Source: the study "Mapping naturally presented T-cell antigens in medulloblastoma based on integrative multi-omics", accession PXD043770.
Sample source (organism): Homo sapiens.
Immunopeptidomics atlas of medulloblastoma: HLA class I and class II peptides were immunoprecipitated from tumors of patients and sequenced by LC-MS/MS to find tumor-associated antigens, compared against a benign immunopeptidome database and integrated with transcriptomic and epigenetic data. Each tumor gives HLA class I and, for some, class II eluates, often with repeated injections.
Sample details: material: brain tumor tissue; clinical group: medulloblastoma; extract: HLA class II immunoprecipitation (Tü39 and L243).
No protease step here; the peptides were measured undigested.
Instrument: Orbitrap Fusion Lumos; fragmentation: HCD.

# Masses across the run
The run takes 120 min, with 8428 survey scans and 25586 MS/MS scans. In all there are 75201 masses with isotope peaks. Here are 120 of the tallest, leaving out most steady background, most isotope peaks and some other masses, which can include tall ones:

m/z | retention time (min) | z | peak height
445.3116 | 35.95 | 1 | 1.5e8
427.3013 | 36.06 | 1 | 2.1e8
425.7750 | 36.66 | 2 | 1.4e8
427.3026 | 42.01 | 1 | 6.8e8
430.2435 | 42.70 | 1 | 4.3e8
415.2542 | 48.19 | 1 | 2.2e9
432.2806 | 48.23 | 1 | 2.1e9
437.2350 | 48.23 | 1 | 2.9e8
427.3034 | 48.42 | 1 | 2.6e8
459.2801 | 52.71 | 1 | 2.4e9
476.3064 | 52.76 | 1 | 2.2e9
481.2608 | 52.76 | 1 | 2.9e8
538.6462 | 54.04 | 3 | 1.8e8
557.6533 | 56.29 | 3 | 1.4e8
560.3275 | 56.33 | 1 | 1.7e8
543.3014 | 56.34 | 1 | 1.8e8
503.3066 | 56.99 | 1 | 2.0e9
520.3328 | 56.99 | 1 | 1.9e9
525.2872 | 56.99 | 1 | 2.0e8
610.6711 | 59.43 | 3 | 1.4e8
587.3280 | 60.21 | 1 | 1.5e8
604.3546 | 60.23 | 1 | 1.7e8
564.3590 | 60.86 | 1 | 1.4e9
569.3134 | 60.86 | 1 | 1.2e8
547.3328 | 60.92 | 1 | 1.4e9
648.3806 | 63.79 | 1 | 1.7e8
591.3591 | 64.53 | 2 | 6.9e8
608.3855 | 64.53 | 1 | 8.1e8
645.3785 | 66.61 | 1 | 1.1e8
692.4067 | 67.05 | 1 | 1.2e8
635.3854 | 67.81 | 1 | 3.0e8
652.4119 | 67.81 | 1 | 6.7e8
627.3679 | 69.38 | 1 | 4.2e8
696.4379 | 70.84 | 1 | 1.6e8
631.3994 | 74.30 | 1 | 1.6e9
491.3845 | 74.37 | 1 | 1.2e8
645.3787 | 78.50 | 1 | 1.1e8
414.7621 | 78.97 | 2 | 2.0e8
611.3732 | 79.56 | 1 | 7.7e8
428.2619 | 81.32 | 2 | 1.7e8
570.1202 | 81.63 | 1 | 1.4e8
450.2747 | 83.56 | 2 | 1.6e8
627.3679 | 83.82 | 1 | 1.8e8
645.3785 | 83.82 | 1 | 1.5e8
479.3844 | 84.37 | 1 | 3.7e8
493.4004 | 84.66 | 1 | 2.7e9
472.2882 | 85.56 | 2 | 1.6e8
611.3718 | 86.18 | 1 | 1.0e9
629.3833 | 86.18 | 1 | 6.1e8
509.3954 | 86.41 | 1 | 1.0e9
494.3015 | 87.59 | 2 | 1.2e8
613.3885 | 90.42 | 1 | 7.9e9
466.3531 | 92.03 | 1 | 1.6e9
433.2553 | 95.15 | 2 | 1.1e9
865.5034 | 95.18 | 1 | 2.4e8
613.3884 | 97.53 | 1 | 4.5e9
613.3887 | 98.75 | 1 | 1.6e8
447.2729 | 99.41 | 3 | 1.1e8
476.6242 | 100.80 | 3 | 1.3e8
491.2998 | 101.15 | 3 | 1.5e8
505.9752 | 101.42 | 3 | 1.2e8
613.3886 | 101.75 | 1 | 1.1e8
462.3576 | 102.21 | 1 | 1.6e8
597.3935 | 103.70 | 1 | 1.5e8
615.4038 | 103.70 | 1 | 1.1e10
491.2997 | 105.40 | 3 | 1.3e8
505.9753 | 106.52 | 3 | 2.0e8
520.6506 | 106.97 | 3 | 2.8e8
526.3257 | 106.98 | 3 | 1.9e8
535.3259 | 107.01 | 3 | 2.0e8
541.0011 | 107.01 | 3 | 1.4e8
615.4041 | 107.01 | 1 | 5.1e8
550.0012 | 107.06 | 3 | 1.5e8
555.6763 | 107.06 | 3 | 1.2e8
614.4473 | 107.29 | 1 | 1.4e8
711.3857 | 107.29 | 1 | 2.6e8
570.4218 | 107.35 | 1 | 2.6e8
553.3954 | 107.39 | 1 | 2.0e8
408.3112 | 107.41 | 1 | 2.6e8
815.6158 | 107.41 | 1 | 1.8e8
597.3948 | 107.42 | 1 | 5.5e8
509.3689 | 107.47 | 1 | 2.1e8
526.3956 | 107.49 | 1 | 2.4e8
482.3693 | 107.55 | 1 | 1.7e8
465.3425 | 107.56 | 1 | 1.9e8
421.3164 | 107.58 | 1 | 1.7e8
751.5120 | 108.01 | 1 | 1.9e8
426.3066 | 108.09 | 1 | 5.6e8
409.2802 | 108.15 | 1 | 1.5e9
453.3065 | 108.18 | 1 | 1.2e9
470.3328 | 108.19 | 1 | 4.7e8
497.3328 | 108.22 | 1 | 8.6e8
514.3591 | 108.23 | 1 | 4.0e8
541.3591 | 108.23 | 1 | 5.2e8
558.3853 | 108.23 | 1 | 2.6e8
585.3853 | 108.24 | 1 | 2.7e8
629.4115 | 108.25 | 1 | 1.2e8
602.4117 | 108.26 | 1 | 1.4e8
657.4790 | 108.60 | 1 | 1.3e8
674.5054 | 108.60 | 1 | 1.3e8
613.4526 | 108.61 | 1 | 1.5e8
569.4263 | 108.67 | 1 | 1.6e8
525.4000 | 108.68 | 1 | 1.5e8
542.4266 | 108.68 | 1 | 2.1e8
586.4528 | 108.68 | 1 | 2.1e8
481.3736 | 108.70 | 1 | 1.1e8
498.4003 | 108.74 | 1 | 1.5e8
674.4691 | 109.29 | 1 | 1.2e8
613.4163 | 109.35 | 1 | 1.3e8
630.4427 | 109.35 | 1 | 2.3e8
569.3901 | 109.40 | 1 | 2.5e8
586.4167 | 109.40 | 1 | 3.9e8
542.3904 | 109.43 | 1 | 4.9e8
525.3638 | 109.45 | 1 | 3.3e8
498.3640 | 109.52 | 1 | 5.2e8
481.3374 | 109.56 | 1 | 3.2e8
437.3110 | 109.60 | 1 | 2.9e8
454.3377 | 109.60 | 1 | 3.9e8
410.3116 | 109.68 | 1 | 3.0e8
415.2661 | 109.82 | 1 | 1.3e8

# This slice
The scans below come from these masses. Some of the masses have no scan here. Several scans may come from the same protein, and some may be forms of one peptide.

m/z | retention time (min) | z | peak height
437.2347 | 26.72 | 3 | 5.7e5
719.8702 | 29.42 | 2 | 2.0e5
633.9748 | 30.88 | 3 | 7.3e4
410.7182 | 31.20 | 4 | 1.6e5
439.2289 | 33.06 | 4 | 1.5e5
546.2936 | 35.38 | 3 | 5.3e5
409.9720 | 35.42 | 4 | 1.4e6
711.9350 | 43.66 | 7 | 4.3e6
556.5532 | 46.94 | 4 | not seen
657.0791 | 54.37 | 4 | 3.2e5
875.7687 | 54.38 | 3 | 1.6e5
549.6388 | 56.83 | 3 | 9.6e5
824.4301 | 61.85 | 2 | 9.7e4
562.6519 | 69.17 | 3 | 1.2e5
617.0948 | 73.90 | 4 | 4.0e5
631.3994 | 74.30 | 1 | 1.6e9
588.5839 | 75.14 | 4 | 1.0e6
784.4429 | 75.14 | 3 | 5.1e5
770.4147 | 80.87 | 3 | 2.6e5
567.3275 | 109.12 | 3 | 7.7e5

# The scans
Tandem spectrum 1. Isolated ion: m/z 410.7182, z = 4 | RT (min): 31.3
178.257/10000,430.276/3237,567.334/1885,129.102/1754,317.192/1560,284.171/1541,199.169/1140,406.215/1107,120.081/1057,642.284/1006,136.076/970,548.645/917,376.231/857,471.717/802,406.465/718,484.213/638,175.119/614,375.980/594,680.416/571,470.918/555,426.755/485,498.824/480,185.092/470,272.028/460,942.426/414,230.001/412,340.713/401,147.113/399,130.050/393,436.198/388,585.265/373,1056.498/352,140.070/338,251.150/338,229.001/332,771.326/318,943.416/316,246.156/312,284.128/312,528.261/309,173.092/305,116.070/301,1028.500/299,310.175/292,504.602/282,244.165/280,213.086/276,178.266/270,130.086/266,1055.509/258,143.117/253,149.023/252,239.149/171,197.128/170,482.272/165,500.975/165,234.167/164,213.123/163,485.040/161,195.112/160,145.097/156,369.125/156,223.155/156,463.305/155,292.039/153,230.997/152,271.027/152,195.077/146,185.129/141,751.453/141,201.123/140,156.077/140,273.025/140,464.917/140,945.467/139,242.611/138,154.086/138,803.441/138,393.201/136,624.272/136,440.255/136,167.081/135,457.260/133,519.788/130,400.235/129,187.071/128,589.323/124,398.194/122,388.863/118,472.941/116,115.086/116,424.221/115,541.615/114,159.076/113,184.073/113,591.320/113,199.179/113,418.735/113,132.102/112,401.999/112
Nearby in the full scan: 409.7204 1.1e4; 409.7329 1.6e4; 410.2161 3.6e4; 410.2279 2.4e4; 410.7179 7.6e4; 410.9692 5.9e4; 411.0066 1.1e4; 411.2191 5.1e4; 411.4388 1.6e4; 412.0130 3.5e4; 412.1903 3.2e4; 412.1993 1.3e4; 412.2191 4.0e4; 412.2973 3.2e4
Putative peptide: QTDRTGETALHLAAR
Match confidence: 0.99
Competing matches: none in contention
Fragment annotation:
m/z 175.119: y_1
m/z 246.156: y_2
m/z 317.192: y_3
m/z 430.276: y_4
m/z 567.334: y_5
m/z 284.171: y_5 2+
m/z 680.416: y_6
m/z 340.713: y_6 2+
m/z 751.453: y_7
m/z 376.231: y_7 2+
m/z 426.755: y_8 2+
m/z 519.788: y_10 2+
m/z 470.918: y_13 3+
m/z 504.602: y_14 3+
m/z 482.272: y_9-H2O 2+
m/z 213.086: b_2-NH3
m/z 484.213: b_4-NH3
m/z 242.611: b_4-NH3 2+
m/z 585.265: b_5-NH3
m/z 642.284: b_6-NH3
m/z 771.326: b_7-NH3
m/z 436.198: b_8-H2O 2+
m/z 942.426: b_9-H2O
m/z 943.416: b_9-NH3
m/z 471.717: b_9-H2O 2+
m/z 1055.509: b_10-H2O
m/z 1056.498: b_10-NH3
m/z 528.261: b_10-H2O 2+
m/z 406.215: parent-H2O 4+
m/z 406.465: parent-NH3 4+
m/z 145.097: int. TA-CO
m/z 159.076: int. TG
m/z 173.092: int. TA
m/z 185.129: int. AL
m/z 187.071: int. GE
m/z 223.155: int. LH-CO
m/z 251.150: int. LH

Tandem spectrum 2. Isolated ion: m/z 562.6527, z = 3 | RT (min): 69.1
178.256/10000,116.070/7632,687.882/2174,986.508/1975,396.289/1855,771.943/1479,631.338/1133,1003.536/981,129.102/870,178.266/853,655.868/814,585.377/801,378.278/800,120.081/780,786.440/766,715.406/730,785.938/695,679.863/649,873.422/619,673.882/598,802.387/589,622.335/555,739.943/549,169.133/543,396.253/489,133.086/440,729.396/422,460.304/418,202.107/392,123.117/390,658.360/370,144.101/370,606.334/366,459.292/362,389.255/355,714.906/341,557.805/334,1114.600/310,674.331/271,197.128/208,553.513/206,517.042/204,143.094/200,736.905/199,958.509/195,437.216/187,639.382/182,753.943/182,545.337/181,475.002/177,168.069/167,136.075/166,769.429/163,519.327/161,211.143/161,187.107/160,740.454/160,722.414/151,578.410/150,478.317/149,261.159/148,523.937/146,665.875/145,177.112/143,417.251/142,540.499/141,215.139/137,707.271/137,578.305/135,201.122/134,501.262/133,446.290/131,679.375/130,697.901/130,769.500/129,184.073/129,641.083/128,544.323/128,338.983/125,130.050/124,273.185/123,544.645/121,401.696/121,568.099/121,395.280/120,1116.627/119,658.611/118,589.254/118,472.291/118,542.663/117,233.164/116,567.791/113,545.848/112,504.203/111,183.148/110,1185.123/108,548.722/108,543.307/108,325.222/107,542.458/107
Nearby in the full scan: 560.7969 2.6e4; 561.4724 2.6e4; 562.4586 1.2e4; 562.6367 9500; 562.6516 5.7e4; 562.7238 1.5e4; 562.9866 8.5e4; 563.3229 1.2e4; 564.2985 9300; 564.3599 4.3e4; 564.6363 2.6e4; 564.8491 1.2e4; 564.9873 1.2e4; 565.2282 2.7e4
Putative peptide: ERQM[Oxidation]LQALKFLPVP
Match confidence: 0.99
Competing matches: none in contention
Fragment annotation:
m/z 116.070: y_1
m/z 215.139: y_2
m/z 674.331: b_5
m/z 802.387: b_6
m/z 401.696: b_6 2+
m/z 873.422: b_7
m/z 437.216: b_7 2+
m/z 986.508: b_8
m/z 1114.600: b_9
m/z 557.805: b_9 2+
m/z 631.338: b_10 2+
m/z 687.882: b_11 2+
m/z 785.938: b_13 2+
m/z 197.128: y_2-H2O
m/z 622.335: b_10-H2O 2+
m/z 679.375: b_11-NH3 2+
m/z 958.509: a_8
m/z 389.255: int. LKF
m/z 120.081: imm. F
m/z 786.440: b_13 2+ iso1

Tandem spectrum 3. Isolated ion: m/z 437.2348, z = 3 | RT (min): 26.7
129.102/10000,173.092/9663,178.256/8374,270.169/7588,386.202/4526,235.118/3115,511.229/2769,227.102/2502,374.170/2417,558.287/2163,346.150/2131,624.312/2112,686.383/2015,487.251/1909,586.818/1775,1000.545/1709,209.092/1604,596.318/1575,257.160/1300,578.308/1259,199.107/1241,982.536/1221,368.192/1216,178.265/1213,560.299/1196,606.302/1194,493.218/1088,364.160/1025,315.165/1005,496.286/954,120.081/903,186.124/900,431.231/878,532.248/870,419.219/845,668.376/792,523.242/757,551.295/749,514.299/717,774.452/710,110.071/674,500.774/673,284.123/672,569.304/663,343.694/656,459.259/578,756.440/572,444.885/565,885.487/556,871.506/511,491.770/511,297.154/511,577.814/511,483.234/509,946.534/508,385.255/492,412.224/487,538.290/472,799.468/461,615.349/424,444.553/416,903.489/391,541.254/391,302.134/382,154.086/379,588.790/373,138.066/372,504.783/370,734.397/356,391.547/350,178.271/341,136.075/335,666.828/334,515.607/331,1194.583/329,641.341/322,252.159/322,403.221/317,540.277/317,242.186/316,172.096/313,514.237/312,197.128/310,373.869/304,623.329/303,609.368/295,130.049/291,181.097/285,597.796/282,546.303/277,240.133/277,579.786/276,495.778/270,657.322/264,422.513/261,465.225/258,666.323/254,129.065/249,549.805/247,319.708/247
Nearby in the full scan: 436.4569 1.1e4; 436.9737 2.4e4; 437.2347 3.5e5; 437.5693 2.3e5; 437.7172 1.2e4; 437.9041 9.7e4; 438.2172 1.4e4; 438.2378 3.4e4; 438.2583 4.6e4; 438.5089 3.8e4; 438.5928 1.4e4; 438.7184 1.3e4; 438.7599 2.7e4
Putative peptide: HPEFLKAGKEPG
Match confidence: 0.99
Competing matches: none in contention
Fragment annotation:
m/z 173.092: y_2
m/z 302.134: y_3
m/z 487.251: y_5
m/z 558.287: y_6
m/z 686.383: y_7
m/z 343.694: y_7 2+
m/z 799.468: y_8
m/z 946.534: y_9
m/z 538.290: y_10 2+
m/z 586.818: y_11 2+
m/z 391.547: y_11 3+
m/z 235.118: b_2
m/z 364.160: b_3
m/z 511.229: b_4
m/z 624.312: b_5
m/z 412.224: b_7 2+
m/z 504.783: b_9 2+
m/z 569.304: b_10 2+
m/z 284.123: y_3-H2O
m/z 540.277: y_6-H2O
m/z 668.376: y_7-H2O
m/z 577.814: y_11-H2O 2+
m/z 578.308: y_11-NH3 2+
m/z 346.150: b_3-H2O
m/z 493.218: b_4-H2O
m/z 606.302: b_5-H2O
m/z 734.397: b_6-H2O
m/z 368.192: b_6-NH3 2+
m/z 403.221: b_7-H2O 2+
m/z 495.778: b_9-H2O 2+
m/z 560.299: b_10-H2O 2+
m/z 483.234: a_4
m/z 596.318: a_5
m/z 431.231: parent-H2O 3+
m/z 257.160: int. KAG
m/z 297.154: int. GKE-H2O
m/z 315.165: int. GKE
m/z 374.170: int. PEF
m/z 385.255: int. KAGK
m/z 386.202: int. AGKE
m/z 615.349: int. PEFLK
m/z 110.071: imm. H
m/z 120.081: imm. F

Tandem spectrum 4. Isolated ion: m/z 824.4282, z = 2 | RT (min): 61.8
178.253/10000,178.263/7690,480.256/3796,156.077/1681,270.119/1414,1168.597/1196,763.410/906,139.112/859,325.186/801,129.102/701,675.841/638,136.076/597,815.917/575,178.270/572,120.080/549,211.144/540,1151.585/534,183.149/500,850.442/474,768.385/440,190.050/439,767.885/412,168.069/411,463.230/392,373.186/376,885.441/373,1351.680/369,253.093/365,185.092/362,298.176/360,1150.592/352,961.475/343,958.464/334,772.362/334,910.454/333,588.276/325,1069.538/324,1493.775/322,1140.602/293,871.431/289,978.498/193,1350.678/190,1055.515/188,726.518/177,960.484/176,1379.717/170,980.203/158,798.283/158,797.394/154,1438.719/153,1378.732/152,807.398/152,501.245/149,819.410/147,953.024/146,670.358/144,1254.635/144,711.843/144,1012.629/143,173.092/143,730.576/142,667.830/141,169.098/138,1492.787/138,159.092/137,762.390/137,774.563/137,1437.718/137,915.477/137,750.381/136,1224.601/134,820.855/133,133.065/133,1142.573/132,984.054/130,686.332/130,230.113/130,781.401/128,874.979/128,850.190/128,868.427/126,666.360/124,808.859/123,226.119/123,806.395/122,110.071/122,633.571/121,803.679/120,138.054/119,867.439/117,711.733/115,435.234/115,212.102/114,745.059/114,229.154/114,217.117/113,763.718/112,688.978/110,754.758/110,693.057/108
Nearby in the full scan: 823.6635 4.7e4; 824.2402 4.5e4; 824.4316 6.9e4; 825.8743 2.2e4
Putative peptide: LPSPFQQSPSVPLNH
Match confidence: 0.99
Competing matches: none in contention
Fragment annotation:
m/z 156.077: y_1
m/z 270.119: y_2
m/z 480.256: y_4
m/z 666.360: y_6
m/z 763.410: y_7
m/z 850.442: y_8
m/z 978.498: y_9
m/z 1350.678: y_12
m/z 675.841: y_12 2+
m/z 1437.718: y_13
m/z 767.885: y_14 2+
m/z 211.144: b_2
m/z 298.176: b_3
m/z 670.358: b_6
m/z 885.441: b_8
m/z 1069.538: b_10
m/z 1168.597: b_11
m/z 1378.732: b_13
m/z 1492.787: b_14
m/z 253.093: y_2-NH3
m/z 463.230: y_4-NH3
m/z 960.484: y_9-H2O
m/z 961.475: y_9-NH3
m/z 867.439: b_8-H2O
m/z 868.427: b_8-NH3
m/z 1150.592: b_11-H2O
m/z 183.149: a_2
m/z 1140.602: a_11
m/z 815.917: parent-NH3 2+
m/z 325.186: int. PLN
m/z 373.186: int. PFQ
m/z 501.245: int. PFQQ
m/z 588.276: int. PFQQS
m/z 110.071: imm. H
m/z 120.080: imm. F
m/z 768.385: y_14 2+ iso1
m/z 1438.719: y_13 iso1

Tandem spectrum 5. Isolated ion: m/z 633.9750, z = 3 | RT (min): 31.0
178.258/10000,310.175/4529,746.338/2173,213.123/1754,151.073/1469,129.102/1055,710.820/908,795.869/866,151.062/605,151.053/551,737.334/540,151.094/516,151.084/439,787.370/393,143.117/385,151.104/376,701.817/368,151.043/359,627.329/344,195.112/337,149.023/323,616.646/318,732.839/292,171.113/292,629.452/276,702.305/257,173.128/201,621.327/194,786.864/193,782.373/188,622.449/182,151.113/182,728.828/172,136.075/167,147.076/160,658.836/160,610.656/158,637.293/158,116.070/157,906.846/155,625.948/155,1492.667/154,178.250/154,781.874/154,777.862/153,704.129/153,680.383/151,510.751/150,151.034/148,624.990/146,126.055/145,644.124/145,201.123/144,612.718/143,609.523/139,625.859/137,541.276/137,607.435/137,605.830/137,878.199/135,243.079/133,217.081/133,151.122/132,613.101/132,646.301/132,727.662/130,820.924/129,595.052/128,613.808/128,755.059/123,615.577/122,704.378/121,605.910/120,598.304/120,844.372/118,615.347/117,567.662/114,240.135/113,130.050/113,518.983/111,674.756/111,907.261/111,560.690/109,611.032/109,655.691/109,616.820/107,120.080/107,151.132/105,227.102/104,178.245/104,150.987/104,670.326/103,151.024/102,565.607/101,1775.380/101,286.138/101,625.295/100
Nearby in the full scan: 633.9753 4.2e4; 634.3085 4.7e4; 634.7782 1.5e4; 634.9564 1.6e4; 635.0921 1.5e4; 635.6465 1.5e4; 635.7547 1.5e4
Putative peptide: SPTKNHYTSSTSEAVPPP
Match confidence: 0.90
Competing matches: none in contention
Fragment annotation:
m/z 116.070: y_1
m/z 213.123: y_2
m/z 310.175: y_3
m/z 286.138: b_3
m/z 646.301: b_12 2+
m/z 710.820: b_13 2+
m/z 746.338: b_14 2+
m/z 795.869: b_15 2+
m/z 195.112: y_2-H2O
m/z 637.293: b_12-H2O 2+
m/z 701.817: b_13-H2O 2+
m/z 702.305: b_13-NH3 2+
m/z 737.334: b_14-H2O 2+
m/z 786.864: b_15-H2O 2+
m/z 136.075: imm. Y

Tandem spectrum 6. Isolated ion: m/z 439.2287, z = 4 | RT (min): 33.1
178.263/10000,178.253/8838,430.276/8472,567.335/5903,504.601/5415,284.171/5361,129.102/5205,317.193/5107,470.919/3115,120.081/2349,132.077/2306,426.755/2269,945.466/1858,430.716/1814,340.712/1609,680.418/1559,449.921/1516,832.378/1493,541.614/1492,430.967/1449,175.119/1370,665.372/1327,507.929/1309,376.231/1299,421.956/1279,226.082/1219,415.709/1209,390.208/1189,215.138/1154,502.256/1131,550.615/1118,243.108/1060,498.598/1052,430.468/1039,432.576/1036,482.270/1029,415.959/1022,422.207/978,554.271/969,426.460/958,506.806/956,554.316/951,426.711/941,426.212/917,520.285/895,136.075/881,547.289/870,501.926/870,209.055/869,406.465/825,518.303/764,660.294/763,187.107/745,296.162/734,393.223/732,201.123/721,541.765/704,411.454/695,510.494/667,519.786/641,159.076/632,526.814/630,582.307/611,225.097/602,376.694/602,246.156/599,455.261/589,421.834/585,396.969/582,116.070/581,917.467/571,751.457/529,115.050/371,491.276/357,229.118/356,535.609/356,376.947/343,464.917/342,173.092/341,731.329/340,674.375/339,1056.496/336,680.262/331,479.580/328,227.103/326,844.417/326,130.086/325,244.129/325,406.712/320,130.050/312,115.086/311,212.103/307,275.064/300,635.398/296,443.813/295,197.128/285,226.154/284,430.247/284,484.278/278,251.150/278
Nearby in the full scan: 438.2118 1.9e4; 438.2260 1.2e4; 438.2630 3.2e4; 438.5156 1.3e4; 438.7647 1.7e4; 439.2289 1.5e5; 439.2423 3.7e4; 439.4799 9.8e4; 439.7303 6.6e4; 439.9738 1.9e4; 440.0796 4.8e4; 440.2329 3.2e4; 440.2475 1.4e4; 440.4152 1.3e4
Relative to scan 1, the neutral mass is about 114.04 Da heavier. Recurring here: scan 1's y_6, y_6 2+, y_7, y_7 2+, y_8 2+, y_10 2+, y_13 3+ and y_14 3+.
Putative peptide: NQTDRTGETALHLAAR
Match confidence: 0.99
Competing matches: none in contention
Fragment annotation:
m/z 175.119: y_1
m/z 246.156: y_2
m/z 317.193: y_3
m/z 430.276: y_4
m/z 567.335: y_5
m/z 284.171: y_5 2+
m/z 680.418: y_6
m/z 340.712: y_6 2+
m/z 751.457: y_7
m/z 376.231: y_7 2+
m/z 426.755: y_8 2+
m/z 491.276: y_9 2+
m/z 519.786: y_10 2+
m/z 432.576: y_12 3+
m/z 470.919: y_13 3+
m/z 504.601: y_14 3+
m/z 547.289: y_15 3+
m/z 243.108: b_2
m/z 482.270: y_9-H2O 2+
m/z 225.097: b_2-H2O
m/z 226.082: b_2-NH3
m/z 393.223: int. HLAA

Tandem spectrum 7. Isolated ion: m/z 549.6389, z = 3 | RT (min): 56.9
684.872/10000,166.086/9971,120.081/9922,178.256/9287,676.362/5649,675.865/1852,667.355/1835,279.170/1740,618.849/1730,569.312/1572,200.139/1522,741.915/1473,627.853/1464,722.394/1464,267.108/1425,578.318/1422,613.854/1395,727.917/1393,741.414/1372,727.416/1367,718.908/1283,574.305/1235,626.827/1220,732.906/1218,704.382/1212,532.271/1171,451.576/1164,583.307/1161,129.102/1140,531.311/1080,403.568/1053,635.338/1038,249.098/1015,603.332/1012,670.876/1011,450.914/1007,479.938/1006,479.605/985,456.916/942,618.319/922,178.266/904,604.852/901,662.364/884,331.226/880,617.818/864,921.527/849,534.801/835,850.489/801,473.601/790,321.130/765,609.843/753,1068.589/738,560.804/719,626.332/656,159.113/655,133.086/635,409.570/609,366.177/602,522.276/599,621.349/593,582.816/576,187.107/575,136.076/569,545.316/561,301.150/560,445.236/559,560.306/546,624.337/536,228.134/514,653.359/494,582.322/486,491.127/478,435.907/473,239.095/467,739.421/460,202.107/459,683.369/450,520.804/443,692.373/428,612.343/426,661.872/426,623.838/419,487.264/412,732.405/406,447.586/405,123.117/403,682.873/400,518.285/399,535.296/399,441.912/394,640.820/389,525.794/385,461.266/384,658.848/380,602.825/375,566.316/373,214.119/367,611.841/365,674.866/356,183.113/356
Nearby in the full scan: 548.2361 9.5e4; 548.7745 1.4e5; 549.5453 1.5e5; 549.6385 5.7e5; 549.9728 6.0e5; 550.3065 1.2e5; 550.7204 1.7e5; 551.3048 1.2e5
Putative peptide: EHVRVTKAFSVNIF
Match confidence: 0.99
Competing matches: none in contention
Fragment annotation:
m/z 166.086: y_1
m/z 279.170: y_2
m/z 267.108: b_2
m/z 366.177: b_3
m/z 522.276: b_4
m/z 621.349: b_5
m/z 722.394: b_6
m/z 850.489: b_7
m/z 921.527: b_8
m/z 461.266: b_8 2+
m/z 1068.589: b_9
m/z 534.801: b_9 2+
m/z 578.318: b_10 2+
m/z 627.853: b_11 2+
m/z 684.872: b_12 2+
m/z 741.414: b_13 2+
m/z 249.098: b_2-H2O
m/z 603.332: b_5-H2O
m/z 704.382: b_6-H2O
m/z 525.794: b_9-H2O 2+
m/z 569.312: b_10-H2O 2+
m/z 618.849: b_11-H2O 2+
m/z 675.865: b_12-H2O 2+
m/z 676.362: b_12-NH3 2+
m/z 732.405: b_13-H2O 2+
m/z 732.906: b_13-NH3 2+
m/z 159.113: int. SV-CO
m/z 187.107: int. SV
m/z 200.139: int. KA
m/z 214.119: int. VN
m/z 228.134: int. NI
m/z 301.150: int. SVN
m/z 120.081: imm. F
m/z 741.915: b_13 2+ iso1

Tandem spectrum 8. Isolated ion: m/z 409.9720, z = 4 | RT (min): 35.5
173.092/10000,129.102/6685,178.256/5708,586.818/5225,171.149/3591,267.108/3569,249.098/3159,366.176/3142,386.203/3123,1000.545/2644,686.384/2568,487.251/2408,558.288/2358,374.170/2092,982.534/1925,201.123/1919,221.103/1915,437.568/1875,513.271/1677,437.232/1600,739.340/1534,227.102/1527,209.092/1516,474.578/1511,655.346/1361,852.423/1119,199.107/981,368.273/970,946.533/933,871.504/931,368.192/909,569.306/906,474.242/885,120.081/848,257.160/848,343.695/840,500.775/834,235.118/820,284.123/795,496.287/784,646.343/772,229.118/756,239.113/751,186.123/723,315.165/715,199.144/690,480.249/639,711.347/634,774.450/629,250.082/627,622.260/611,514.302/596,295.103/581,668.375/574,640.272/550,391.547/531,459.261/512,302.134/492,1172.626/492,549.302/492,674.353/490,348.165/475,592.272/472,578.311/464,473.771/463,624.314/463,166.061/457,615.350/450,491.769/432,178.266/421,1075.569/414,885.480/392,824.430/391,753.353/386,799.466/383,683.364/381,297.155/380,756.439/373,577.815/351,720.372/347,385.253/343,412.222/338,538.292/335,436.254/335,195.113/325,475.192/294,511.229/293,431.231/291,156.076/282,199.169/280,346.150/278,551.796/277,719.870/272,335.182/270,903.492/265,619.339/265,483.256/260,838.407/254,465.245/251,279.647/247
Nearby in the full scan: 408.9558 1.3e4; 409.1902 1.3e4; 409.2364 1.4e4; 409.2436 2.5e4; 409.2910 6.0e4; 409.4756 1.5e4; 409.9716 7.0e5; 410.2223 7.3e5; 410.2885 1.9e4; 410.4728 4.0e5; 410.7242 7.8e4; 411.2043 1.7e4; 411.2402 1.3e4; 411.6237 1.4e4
Compared with scan 3, this peptide measures about 327.18 Da heavier. Shared peaks include scan 3's y_6, y_7, y_7 2+, y_8, y_9, y_10 2+, y_11 2+ and y_11 3+. Moved by the same mass, divided by the ion's charge: that scan's b_4 to 838.407 (b_7 here), b_9 2+ to 668.375 (b_12 2+ here).
Putative peptide: VVEHPEFLKAGKEPG
Match confidence: 0.99
Competing matches: none in contention
Fragment annotation:
m/z 173.092: y_2
m/z 302.134: y_3
m/z 487.251: y_5
m/z 558.288: y_6
m/z 279.647: y_6 2+
m/z 686.384: y_7
m/z 343.695: y_7 2+
m/z 799.466: y_8
m/z 946.533: y_9
m/z 473.771: y_9 2+
m/z 1075.569: y_10
m/z 538.292: y_10 2+
m/z 1172.626: y_11
m/z 586.818: y_11 2+
m/z 391.547: y_11 3+
m/z 655.346: y_12 2+
m/z 437.232: y_12 3+
m/z 719.870: y_13 2+
m/z 480.249: y_13 3+
m/z 513.271: y_14 3+
m/z 199.144: b_2
m/z 465.245: b_4
m/z 838.407: b_7
m/z 668.375: b_12 2+
m/z 284.123: y_3-H2O
m/z 412.222: y_4-H2O
m/z 335.182: y_7-NH3 2+
m/z 577.815: y_11-H2O 2+
m/z 578.311: y_11-NH3 2+
m/z 646.343: y_12-H2O 2+
m/z 171.149: a_2
m/z 257.160: int. KAG
m/z 297.155: int. GKE-H2O
m/z 315.165: int. GKE
m/z 348.165: int. VEH-H2O
m/z 366.176: int. VEH
m/z 374.170: int. PEF
m/z 385.253: int. KAGK
m/z 386.203: int. AGKE
m/z 511.229: int. HPEF
m/z 615.350: int. PEFLK
m/z 120.081: imm. F
m/z 437.568: y_12 3+ iso1
m/z 720.372: y_13 2+ iso1

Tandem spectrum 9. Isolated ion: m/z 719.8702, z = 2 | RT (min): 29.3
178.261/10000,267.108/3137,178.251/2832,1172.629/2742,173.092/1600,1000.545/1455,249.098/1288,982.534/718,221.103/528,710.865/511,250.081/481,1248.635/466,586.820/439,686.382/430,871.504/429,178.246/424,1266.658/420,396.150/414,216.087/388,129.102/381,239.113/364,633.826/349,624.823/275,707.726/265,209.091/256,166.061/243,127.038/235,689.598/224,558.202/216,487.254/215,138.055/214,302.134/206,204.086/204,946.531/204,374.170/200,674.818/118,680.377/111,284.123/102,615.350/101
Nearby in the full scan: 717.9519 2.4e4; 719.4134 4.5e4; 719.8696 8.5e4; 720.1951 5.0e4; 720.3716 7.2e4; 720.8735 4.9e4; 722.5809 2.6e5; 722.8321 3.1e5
Against scan 3, this peptide measures about 129.04 Da heavier. The peaks in common include scan 3's y_2, y_3, y_5, y_7, y_9 and y_11 2+. Shifted by that mass, divided by the ion's charge: that scan's b_10 2+ to 633.826 (b_11 2+ here).
Putative peptide: EHPEFLKAGKEPG
Match confidence: 0.99
Competing matches: none in contention
Fragment annotation:
m/z 173.092: y_2
m/z 302.134: y_3
m/z 487.254: y_5
m/z 686.382: y_7
m/z 946.531: y_9
m/z 1172.629: y_11
m/z 586.820: y_11 2+
m/z 267.108: b_2
m/z 633.826: b_11 2+
m/z 284.123: y_3-H2O
m/z 249.098: b_2-H2O
m/z 1248.635: b_11-H2O
m/z 624.823: b_11-H2O 2+
m/z 239.113: a_2
m/z 710.865: parent-H2O 2+
m/z 374.170: int. PEF
m/z 615.350: int. PEFLK

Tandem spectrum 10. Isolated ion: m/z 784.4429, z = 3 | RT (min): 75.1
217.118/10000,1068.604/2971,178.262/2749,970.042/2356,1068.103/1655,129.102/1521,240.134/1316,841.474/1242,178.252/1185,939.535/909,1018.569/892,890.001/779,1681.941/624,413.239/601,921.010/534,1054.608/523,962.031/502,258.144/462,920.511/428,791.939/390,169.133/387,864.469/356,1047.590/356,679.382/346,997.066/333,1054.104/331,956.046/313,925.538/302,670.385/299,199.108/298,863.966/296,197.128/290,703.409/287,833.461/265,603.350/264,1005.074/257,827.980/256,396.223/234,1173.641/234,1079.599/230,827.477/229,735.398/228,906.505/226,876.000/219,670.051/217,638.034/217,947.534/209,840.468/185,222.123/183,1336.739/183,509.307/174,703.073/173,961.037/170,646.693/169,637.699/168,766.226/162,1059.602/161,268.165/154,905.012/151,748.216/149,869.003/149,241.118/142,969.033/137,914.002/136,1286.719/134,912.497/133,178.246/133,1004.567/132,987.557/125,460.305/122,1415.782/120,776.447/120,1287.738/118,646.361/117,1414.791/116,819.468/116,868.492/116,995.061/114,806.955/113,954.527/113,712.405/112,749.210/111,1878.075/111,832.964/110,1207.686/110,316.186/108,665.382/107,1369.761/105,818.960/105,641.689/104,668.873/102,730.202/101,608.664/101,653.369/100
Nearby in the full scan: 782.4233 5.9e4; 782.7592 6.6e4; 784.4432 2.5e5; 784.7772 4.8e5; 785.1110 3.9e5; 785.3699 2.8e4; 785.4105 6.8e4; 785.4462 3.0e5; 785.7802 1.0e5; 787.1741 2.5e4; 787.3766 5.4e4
Putative peptide: KEPGLQIWRVEKFDLVPVPT
Match confidence: 0.99
Competing matches: none in contention
Fragment annotation:
m/z 217.118: y_2
m/z 316.186: y_3
m/z 413.239: y_4
m/z 914.002: y_15 2+
m/z 1047.590: y_18 2+
m/z 258.144: b_2
m/z 1207.686: b_10
m/z 1336.739: b_11
m/z 668.873: b_11 2+
m/z 863.966: b_14 2+
m/z 920.511: b_15 2+
m/z 970.042: b_16 2+
m/z 1018.569: b_17 2+
m/z 1068.103: b_18 2+
m/z 199.108: y_2-H2O
m/z 1681.941: y_14-NH3
m/z 841.474: y_14-NH3 2+
m/z 905.012: y_15-H2O 2+
m/z 962.031: y_16-NH3 2+
m/z 240.134: b_2-H2O
m/z 241.118: b_2-NH3
m/z 961.037: b_16-H2O 2+
m/z 169.133: int. VP-CO
m/z 197.128: int. VP
m/z 268.165: int. PGL
m/z 396.223: int. PGLQ
m/z 509.307: int. PGLQI
m/z 864.469: b_14 2+ iso1
m/z 921.010: b_15 2+ iso1
m/z 1068.604: b_18 2+ iso1

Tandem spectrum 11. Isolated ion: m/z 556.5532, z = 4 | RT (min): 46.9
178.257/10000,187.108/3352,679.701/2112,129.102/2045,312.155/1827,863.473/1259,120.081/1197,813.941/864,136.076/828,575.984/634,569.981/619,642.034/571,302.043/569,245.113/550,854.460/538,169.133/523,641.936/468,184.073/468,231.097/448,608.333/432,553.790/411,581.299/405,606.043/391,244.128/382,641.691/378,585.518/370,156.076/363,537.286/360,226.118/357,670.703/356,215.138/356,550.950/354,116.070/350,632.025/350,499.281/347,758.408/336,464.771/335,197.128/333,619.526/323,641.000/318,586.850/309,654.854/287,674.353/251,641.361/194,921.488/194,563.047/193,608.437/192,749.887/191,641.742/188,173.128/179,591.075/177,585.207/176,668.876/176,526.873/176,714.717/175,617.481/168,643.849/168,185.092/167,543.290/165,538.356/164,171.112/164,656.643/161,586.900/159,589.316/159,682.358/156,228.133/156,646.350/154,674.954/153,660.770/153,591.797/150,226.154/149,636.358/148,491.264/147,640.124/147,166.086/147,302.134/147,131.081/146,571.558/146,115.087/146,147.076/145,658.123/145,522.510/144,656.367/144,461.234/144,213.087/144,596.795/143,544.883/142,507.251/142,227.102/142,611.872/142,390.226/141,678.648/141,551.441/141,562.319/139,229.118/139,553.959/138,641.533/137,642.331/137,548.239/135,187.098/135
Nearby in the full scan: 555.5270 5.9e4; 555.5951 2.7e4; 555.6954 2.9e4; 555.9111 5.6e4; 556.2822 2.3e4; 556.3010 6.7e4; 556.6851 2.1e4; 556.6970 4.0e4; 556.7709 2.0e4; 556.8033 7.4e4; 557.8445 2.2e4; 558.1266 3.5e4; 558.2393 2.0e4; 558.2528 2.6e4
Putative peptide: TGQKQIWRIEGSNKVPVDPA
Match confidence: 0.90
Competing matches: none in contention
Fragment annotation:
m/z 187.108: y_2
m/z 302.134: y_3
m/z 646.350: y_17 3+
m/z 543.290: b_5
m/z 656.367: b_6
m/z 749.887: b_13 2+
m/z 813.941: b_14 2+
m/z 863.473: b_15 2+
m/z 575.984: b_15 3+
m/z 608.333: b_16 3+
m/z 641.361: b_17 3+
m/z 679.701: b_18 3+
m/z 682.358: y_13-H2O 2+
m/z 491.264: b_8-NH3 2+
m/z 854.460: b_15-H2O 2+
m/z 131.081: a_2
m/z 312.155: int. PVD
m/z 641.691: b_17 3+ iso1

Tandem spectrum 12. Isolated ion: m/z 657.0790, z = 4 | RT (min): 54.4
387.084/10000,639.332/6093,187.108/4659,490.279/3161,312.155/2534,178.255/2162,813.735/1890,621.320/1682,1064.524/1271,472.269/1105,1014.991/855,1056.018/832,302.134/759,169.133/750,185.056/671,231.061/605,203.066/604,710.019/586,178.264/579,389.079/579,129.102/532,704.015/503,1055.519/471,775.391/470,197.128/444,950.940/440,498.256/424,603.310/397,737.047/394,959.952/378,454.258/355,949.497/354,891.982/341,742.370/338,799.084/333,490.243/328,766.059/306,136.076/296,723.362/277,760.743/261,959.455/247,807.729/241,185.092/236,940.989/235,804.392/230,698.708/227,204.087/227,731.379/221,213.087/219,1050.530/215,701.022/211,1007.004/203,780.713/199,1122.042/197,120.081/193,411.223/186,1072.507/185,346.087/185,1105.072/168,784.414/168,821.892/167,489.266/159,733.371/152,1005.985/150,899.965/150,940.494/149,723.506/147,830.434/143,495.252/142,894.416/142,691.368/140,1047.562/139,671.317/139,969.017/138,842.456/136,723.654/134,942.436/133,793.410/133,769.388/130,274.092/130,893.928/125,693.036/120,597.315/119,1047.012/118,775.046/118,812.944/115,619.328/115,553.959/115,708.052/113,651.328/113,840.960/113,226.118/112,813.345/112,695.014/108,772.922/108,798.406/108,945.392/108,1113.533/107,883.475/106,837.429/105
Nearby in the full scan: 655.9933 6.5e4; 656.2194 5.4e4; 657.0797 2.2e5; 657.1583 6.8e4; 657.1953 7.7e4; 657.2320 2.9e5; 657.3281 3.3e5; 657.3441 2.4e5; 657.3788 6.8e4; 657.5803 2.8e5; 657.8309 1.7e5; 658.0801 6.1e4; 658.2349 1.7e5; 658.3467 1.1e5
Relative to scan 11, this peptide measures about 402.10 Da heavier. Shared peaks include that scan's y_2 and y_3. Shifted by that mass, divided by the ion's charge: scan 11's b_5 to 945.392 (b_9 here), b_13 2+ to 950.940 (b_17 2+ here), b_14 2+ to 1014.991 (b_18 2+ here), b_15 2+ to 1064.524 (b_19 2+ here), b_15 3+ to 710.019 (b_19 3+ here).
Putative peptide: DDDGTGQKQIWRIEGSNKVPVDPA
Match confidence: 0.99
Competing matches: none in contention
Fragment annotation:
m/z 187.108: y_2
m/z 302.134: y_3
m/z 498.256: y_5
m/z 691.368: y_13 2+
m/z 784.414: y_14 2+
m/z 840.960: y_15 2+
m/z 708.052: y_19 3+
m/z 760.743: y_21 3+
m/z 799.084: y_22 3+
m/z 837.429: y_23 3+
m/z 231.061: b_2
m/z 346.087: b_3
m/z 945.392: b_9
m/z 821.892: b_14 2+
m/z 893.928: b_16 2+
m/z 950.940: b_17 2+
m/z 1014.991: b_18 2+
m/z 1064.524: b_19 2+
m/z 710.019: b_19 3+
m/z 742.370: b_20 3+
m/z 775.391: b_21 3+
m/z 813.735: b_22 3+
m/z 942.436: b_17-NH3 2+
m/z 1005.985: b_18-H2O 2+
m/z 1055.519: b_19-H2O 2+
m/z 1056.018: b_19-NH3 2+
m/z 203.066: a_2
m/z 312.155: int. PVD
m/z 411.223: int. VPVD

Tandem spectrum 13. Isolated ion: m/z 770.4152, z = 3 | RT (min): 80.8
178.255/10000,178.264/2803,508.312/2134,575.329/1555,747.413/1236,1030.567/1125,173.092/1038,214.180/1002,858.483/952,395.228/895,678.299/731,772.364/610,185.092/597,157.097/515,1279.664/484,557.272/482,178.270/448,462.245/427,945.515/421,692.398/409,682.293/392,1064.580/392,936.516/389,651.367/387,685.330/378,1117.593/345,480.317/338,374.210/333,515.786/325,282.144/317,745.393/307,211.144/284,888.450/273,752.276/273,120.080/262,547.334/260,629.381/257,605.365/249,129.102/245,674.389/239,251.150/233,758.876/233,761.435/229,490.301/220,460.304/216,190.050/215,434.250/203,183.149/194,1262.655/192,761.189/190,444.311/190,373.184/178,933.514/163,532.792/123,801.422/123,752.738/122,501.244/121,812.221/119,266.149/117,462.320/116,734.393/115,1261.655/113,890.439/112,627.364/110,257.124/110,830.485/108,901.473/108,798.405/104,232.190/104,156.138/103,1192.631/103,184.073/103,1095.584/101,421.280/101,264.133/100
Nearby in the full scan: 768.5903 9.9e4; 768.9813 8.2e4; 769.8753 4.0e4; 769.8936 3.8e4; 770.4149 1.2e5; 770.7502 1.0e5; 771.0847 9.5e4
Putative peptide: SPPLLPSPFQQSPSVPLNHLPG
Match confidence: 0.99
Competing matches: none in contention
Fragment annotation:
m/z 173.092: y_2
m/z 747.413: y_7
m/z 374.210: y_7 2+
m/z 933.514: y_9
m/z 1030.567: y_10
m/z 515.786: y_10 2+
m/z 1117.593: y_11
m/z 185.092: b_2
m/z 282.144: b_3
m/z 395.228: b_4
m/z 508.312: b_5
m/z 605.365: b_6
m/z 692.398: b_7
m/z 936.516: b_9
m/z 1064.580: b_10
m/z 1192.631: b_11
m/z 1279.664: b_12
m/z 264.133: b_3-H2O
m/z 490.301: b_5-H2O
m/z 674.389: b_7-H2O
m/z 1261.655: b_12-H2O
m/z 157.097: a_2
m/z 480.317: a_5
m/z 373.184: int. PFQ
m/z 421.280: int. PPLL
m/z 462.245: int. PLNH
m/z 501.244: int. PFQQ
m/z 557.272: int. PSPFQ
m/z 575.329: int. PLNHL
m/z 685.330: int. PSPFQQ
m/z 120.080: imm. F

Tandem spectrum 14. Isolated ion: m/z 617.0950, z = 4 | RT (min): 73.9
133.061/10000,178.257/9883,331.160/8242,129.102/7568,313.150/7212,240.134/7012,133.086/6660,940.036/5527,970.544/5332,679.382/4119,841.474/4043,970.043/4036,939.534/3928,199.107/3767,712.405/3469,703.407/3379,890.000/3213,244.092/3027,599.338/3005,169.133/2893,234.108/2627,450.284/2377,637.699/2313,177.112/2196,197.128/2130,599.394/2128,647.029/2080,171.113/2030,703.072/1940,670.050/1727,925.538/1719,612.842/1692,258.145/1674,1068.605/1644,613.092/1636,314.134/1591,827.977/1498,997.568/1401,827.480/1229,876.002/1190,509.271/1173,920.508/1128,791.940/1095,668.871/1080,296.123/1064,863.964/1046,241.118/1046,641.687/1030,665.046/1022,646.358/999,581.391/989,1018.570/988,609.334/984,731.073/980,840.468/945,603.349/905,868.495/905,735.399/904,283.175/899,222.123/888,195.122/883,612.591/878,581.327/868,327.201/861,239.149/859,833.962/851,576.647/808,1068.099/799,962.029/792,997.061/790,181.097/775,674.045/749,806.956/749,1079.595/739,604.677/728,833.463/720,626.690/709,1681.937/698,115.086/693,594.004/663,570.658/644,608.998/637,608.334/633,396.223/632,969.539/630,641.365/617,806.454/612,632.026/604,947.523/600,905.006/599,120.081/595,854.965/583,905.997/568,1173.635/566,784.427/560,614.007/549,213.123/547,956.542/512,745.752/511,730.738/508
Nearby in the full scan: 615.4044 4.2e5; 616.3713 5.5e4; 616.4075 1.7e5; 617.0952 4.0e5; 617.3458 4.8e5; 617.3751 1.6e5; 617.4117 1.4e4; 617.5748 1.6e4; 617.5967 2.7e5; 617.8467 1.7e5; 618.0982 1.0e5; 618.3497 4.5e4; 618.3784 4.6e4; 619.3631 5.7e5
Relative to scan 10, the neutral mass is about 114.04 Da heavier. Recurring here: scan 10's b_2, b_11 2+, b_14 2+, b_15 2+, b_16 2+, b_17 2+ and b_18 2+. Moved by the same mass: scan 10's y_2 to 331.160 (y_3 here).
Putative peptide: KEPGLQIWRVEKFDLVPVPTN
Match confidence: 0.99
Competing matches: none in contention
Fragment annotation:
m/z 133.061: y_1
m/z 234.108: y_2
m/z 331.160: y_3
m/z 258.145: b_2
m/z 668.871: b_11 2+
m/z 806.454: b_13 2+
m/z 863.964: b_14 2+
m/z 920.508: b_15 2+
m/z 614.007: b_15 3+
m/z 970.043: b_16 2+
m/z 647.029: b_16 3+
m/z 1018.570: b_17 2+
m/z 1068.099: b_18 2+
m/z 712.405: b_18 3+
m/z 313.150: y_3-H2O
m/z 314.134: y_3-NH3
m/z 509.271: y_5-H2O
m/z 608.334: y_6-H2O
m/z 962.029: y_16-H2O 2+
m/z 240.134: b_2-H2O
m/z 241.118: b_2-NH3
m/z 854.965: b_14-H2O 2+
m/z 327.201: a_3
m/z 612.591: parent-H2O 4+
m/z 612.842: parent-NH3 4+
m/z 396.223: int. PGLQ
m/z 120.081: imm. F
m/z 613.092: parent-NH3 4+ iso1
m/z 806.956: b_13 2+ iso1
m/z 970.544: b_16 2+ iso1
m/z 1068.605: b_18 2+ iso1

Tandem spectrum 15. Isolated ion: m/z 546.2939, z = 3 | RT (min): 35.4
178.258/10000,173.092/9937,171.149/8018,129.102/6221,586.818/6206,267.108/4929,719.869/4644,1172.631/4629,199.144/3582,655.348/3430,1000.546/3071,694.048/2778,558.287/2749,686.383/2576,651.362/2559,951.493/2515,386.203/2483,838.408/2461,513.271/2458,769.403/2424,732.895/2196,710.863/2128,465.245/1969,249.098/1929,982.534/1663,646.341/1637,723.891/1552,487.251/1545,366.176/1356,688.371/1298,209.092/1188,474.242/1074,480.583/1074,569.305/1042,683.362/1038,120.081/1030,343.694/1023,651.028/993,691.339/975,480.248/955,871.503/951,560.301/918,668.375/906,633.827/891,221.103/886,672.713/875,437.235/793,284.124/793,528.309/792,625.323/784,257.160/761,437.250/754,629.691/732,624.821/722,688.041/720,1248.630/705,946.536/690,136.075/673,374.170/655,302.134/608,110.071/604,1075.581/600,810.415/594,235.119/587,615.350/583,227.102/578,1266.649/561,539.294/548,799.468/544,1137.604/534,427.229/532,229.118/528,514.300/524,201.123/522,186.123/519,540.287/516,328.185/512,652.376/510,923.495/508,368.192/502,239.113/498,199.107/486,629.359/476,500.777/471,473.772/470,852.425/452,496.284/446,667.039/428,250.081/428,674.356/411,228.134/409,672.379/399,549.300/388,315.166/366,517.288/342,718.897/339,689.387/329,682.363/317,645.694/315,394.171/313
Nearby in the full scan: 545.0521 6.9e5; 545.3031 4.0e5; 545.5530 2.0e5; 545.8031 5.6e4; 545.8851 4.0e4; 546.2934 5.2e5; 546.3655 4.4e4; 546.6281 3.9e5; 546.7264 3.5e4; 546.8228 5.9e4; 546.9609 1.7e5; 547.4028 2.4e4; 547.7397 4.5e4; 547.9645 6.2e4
Same neutral mass as scan 8, in a different charge state and at about the same time. Recurring here: that scan's y_10, y_11, y_11 2+, y_12 2+, y_12 3+, y_13 2+, y_13 3+ and y_14 3+.
Putative peptide: VVEHPEFLKAGKEPG
Match confidence: 0.99
Competing matches: none in contention
Fragment annotation:
m/z 173.092: y_2
m/z 302.134: y_3
m/z 487.251: y_5
m/z 558.287: y_6
m/z 686.383: y_7
m/z 343.694: y_7 2+
m/z 799.468: y_8
m/z 946.536: y_9
m/z 473.772: y_9 2+
m/z 1075.581: y_10
m/z 1172.631: y_11
m/z 586.818: y_11 2+
m/z 655.348: y_12 2+
m/z 437.235: y_12 3+
m/z 719.869: y_13 2+
m/z 480.248: y_13 3+
m/z 769.403: y_14 2+
m/z 513.271: y_14 3+
m/z 199.144: b_2
m/z 328.185: b_3
m/z 465.245: b_4
m/z 691.339: b_6
m/z 838.408: b_7
m/z 951.493: b_8
m/z 668.375: b_12 2+
m/z 732.895: b_13 2+
m/z 284.124: y_3-H2O
m/z 646.341: y_12-H2O 2+
m/z 710.863: y_13-H2O 2+
m/z 723.891: b_13-H2O 2+
m/z 171.149: a_2
m/z 437.250: a_4
m/z 810.415: a_7
m/z 923.495: a_8
m/z 540.287: parent-H2O 3+
m/z 186.123: int. GK
m/z 199.107: int. PE-CO
m/z 201.123: int. VE-CO
m/z 209.092: int. PE-H2O
m/z 227.102: int. PE
m/z 229.118: int. VE
m/z 235.119: int. HP
m/z 239.113: int. EH-CO
m/z 249.098: int. EH-H2O
m/z 257.160: int. KAG
m/z 267.108: int. EH
m/z 315.166: int. GKE
m/z 366.176: int. VEH
m/z 374.170: int. PEF
m/z 386.203: int. AGKE
m/z 615.350: int. PEFLK
m/z 110.071: imm. H
m/z 120.081: imm. F
m/z 480.583: y_13 3+ iso1

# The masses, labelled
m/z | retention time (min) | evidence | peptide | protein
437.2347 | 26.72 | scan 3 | HPEFLKAGKEPG | GSN
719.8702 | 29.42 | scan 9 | EHPEFLKAGKEPG | GSN
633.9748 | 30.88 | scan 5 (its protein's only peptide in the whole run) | SPTKNHYTSSTSEAVPPP | WDR17 (rests on one peptide)
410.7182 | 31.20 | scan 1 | QTDRTGETALHLAAR | NOTCH1
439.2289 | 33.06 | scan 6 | NQTDRTGETALHLAAR | NOTCH1
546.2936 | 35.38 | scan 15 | VVEHPEFLKAGKEPG | GSN
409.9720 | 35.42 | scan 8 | VVEHPEFLKAGKEPG | GSN
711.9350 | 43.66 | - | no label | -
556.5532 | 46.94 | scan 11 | TGQKQIWRIEGSNKVPVDPA | GSN
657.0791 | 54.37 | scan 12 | DDDGTGQKQIWRIEGSNKVPVDPA | GSN
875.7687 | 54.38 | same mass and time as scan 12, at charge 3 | DDDGTGQKQIWRIEGSNKVPVDPA | GSN
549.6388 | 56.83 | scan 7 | EHVRVTKAFSVNIF | LAMP1
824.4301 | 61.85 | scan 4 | LPSPFQQSPSVPLNH | NOTCH1
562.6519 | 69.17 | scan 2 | ERQM[Oxidation]LQALKFLPVP | FSD1
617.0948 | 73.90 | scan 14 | KEPGLQIWRVEKFDLVPVPTN | GSN
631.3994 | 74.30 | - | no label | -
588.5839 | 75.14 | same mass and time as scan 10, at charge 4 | KEPGLQIWRVEKFDLVPVPT | GSN
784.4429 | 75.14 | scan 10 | KEPGLQIWRVEKFDLVPVPT | GSN
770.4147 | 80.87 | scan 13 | SPPLLPSPFQQSPSVPLNHLPG | NOTCH1
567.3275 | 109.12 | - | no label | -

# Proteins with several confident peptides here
- Scans 1, 4, 6 and 13: 4 peptides of Neurogenic locus notch homolog protein 1 (NOTCH1, P46531). These scans cover residues 1922-1937 and 2215-2236 of its 2555 residues.
- Scans 3, 8, 9, 10, 11, 12, 14 and 15: 7 peptides of Gelsolin (GSN, P06396). These scans cover residues 53-84 and 440-463 of its 782 residues.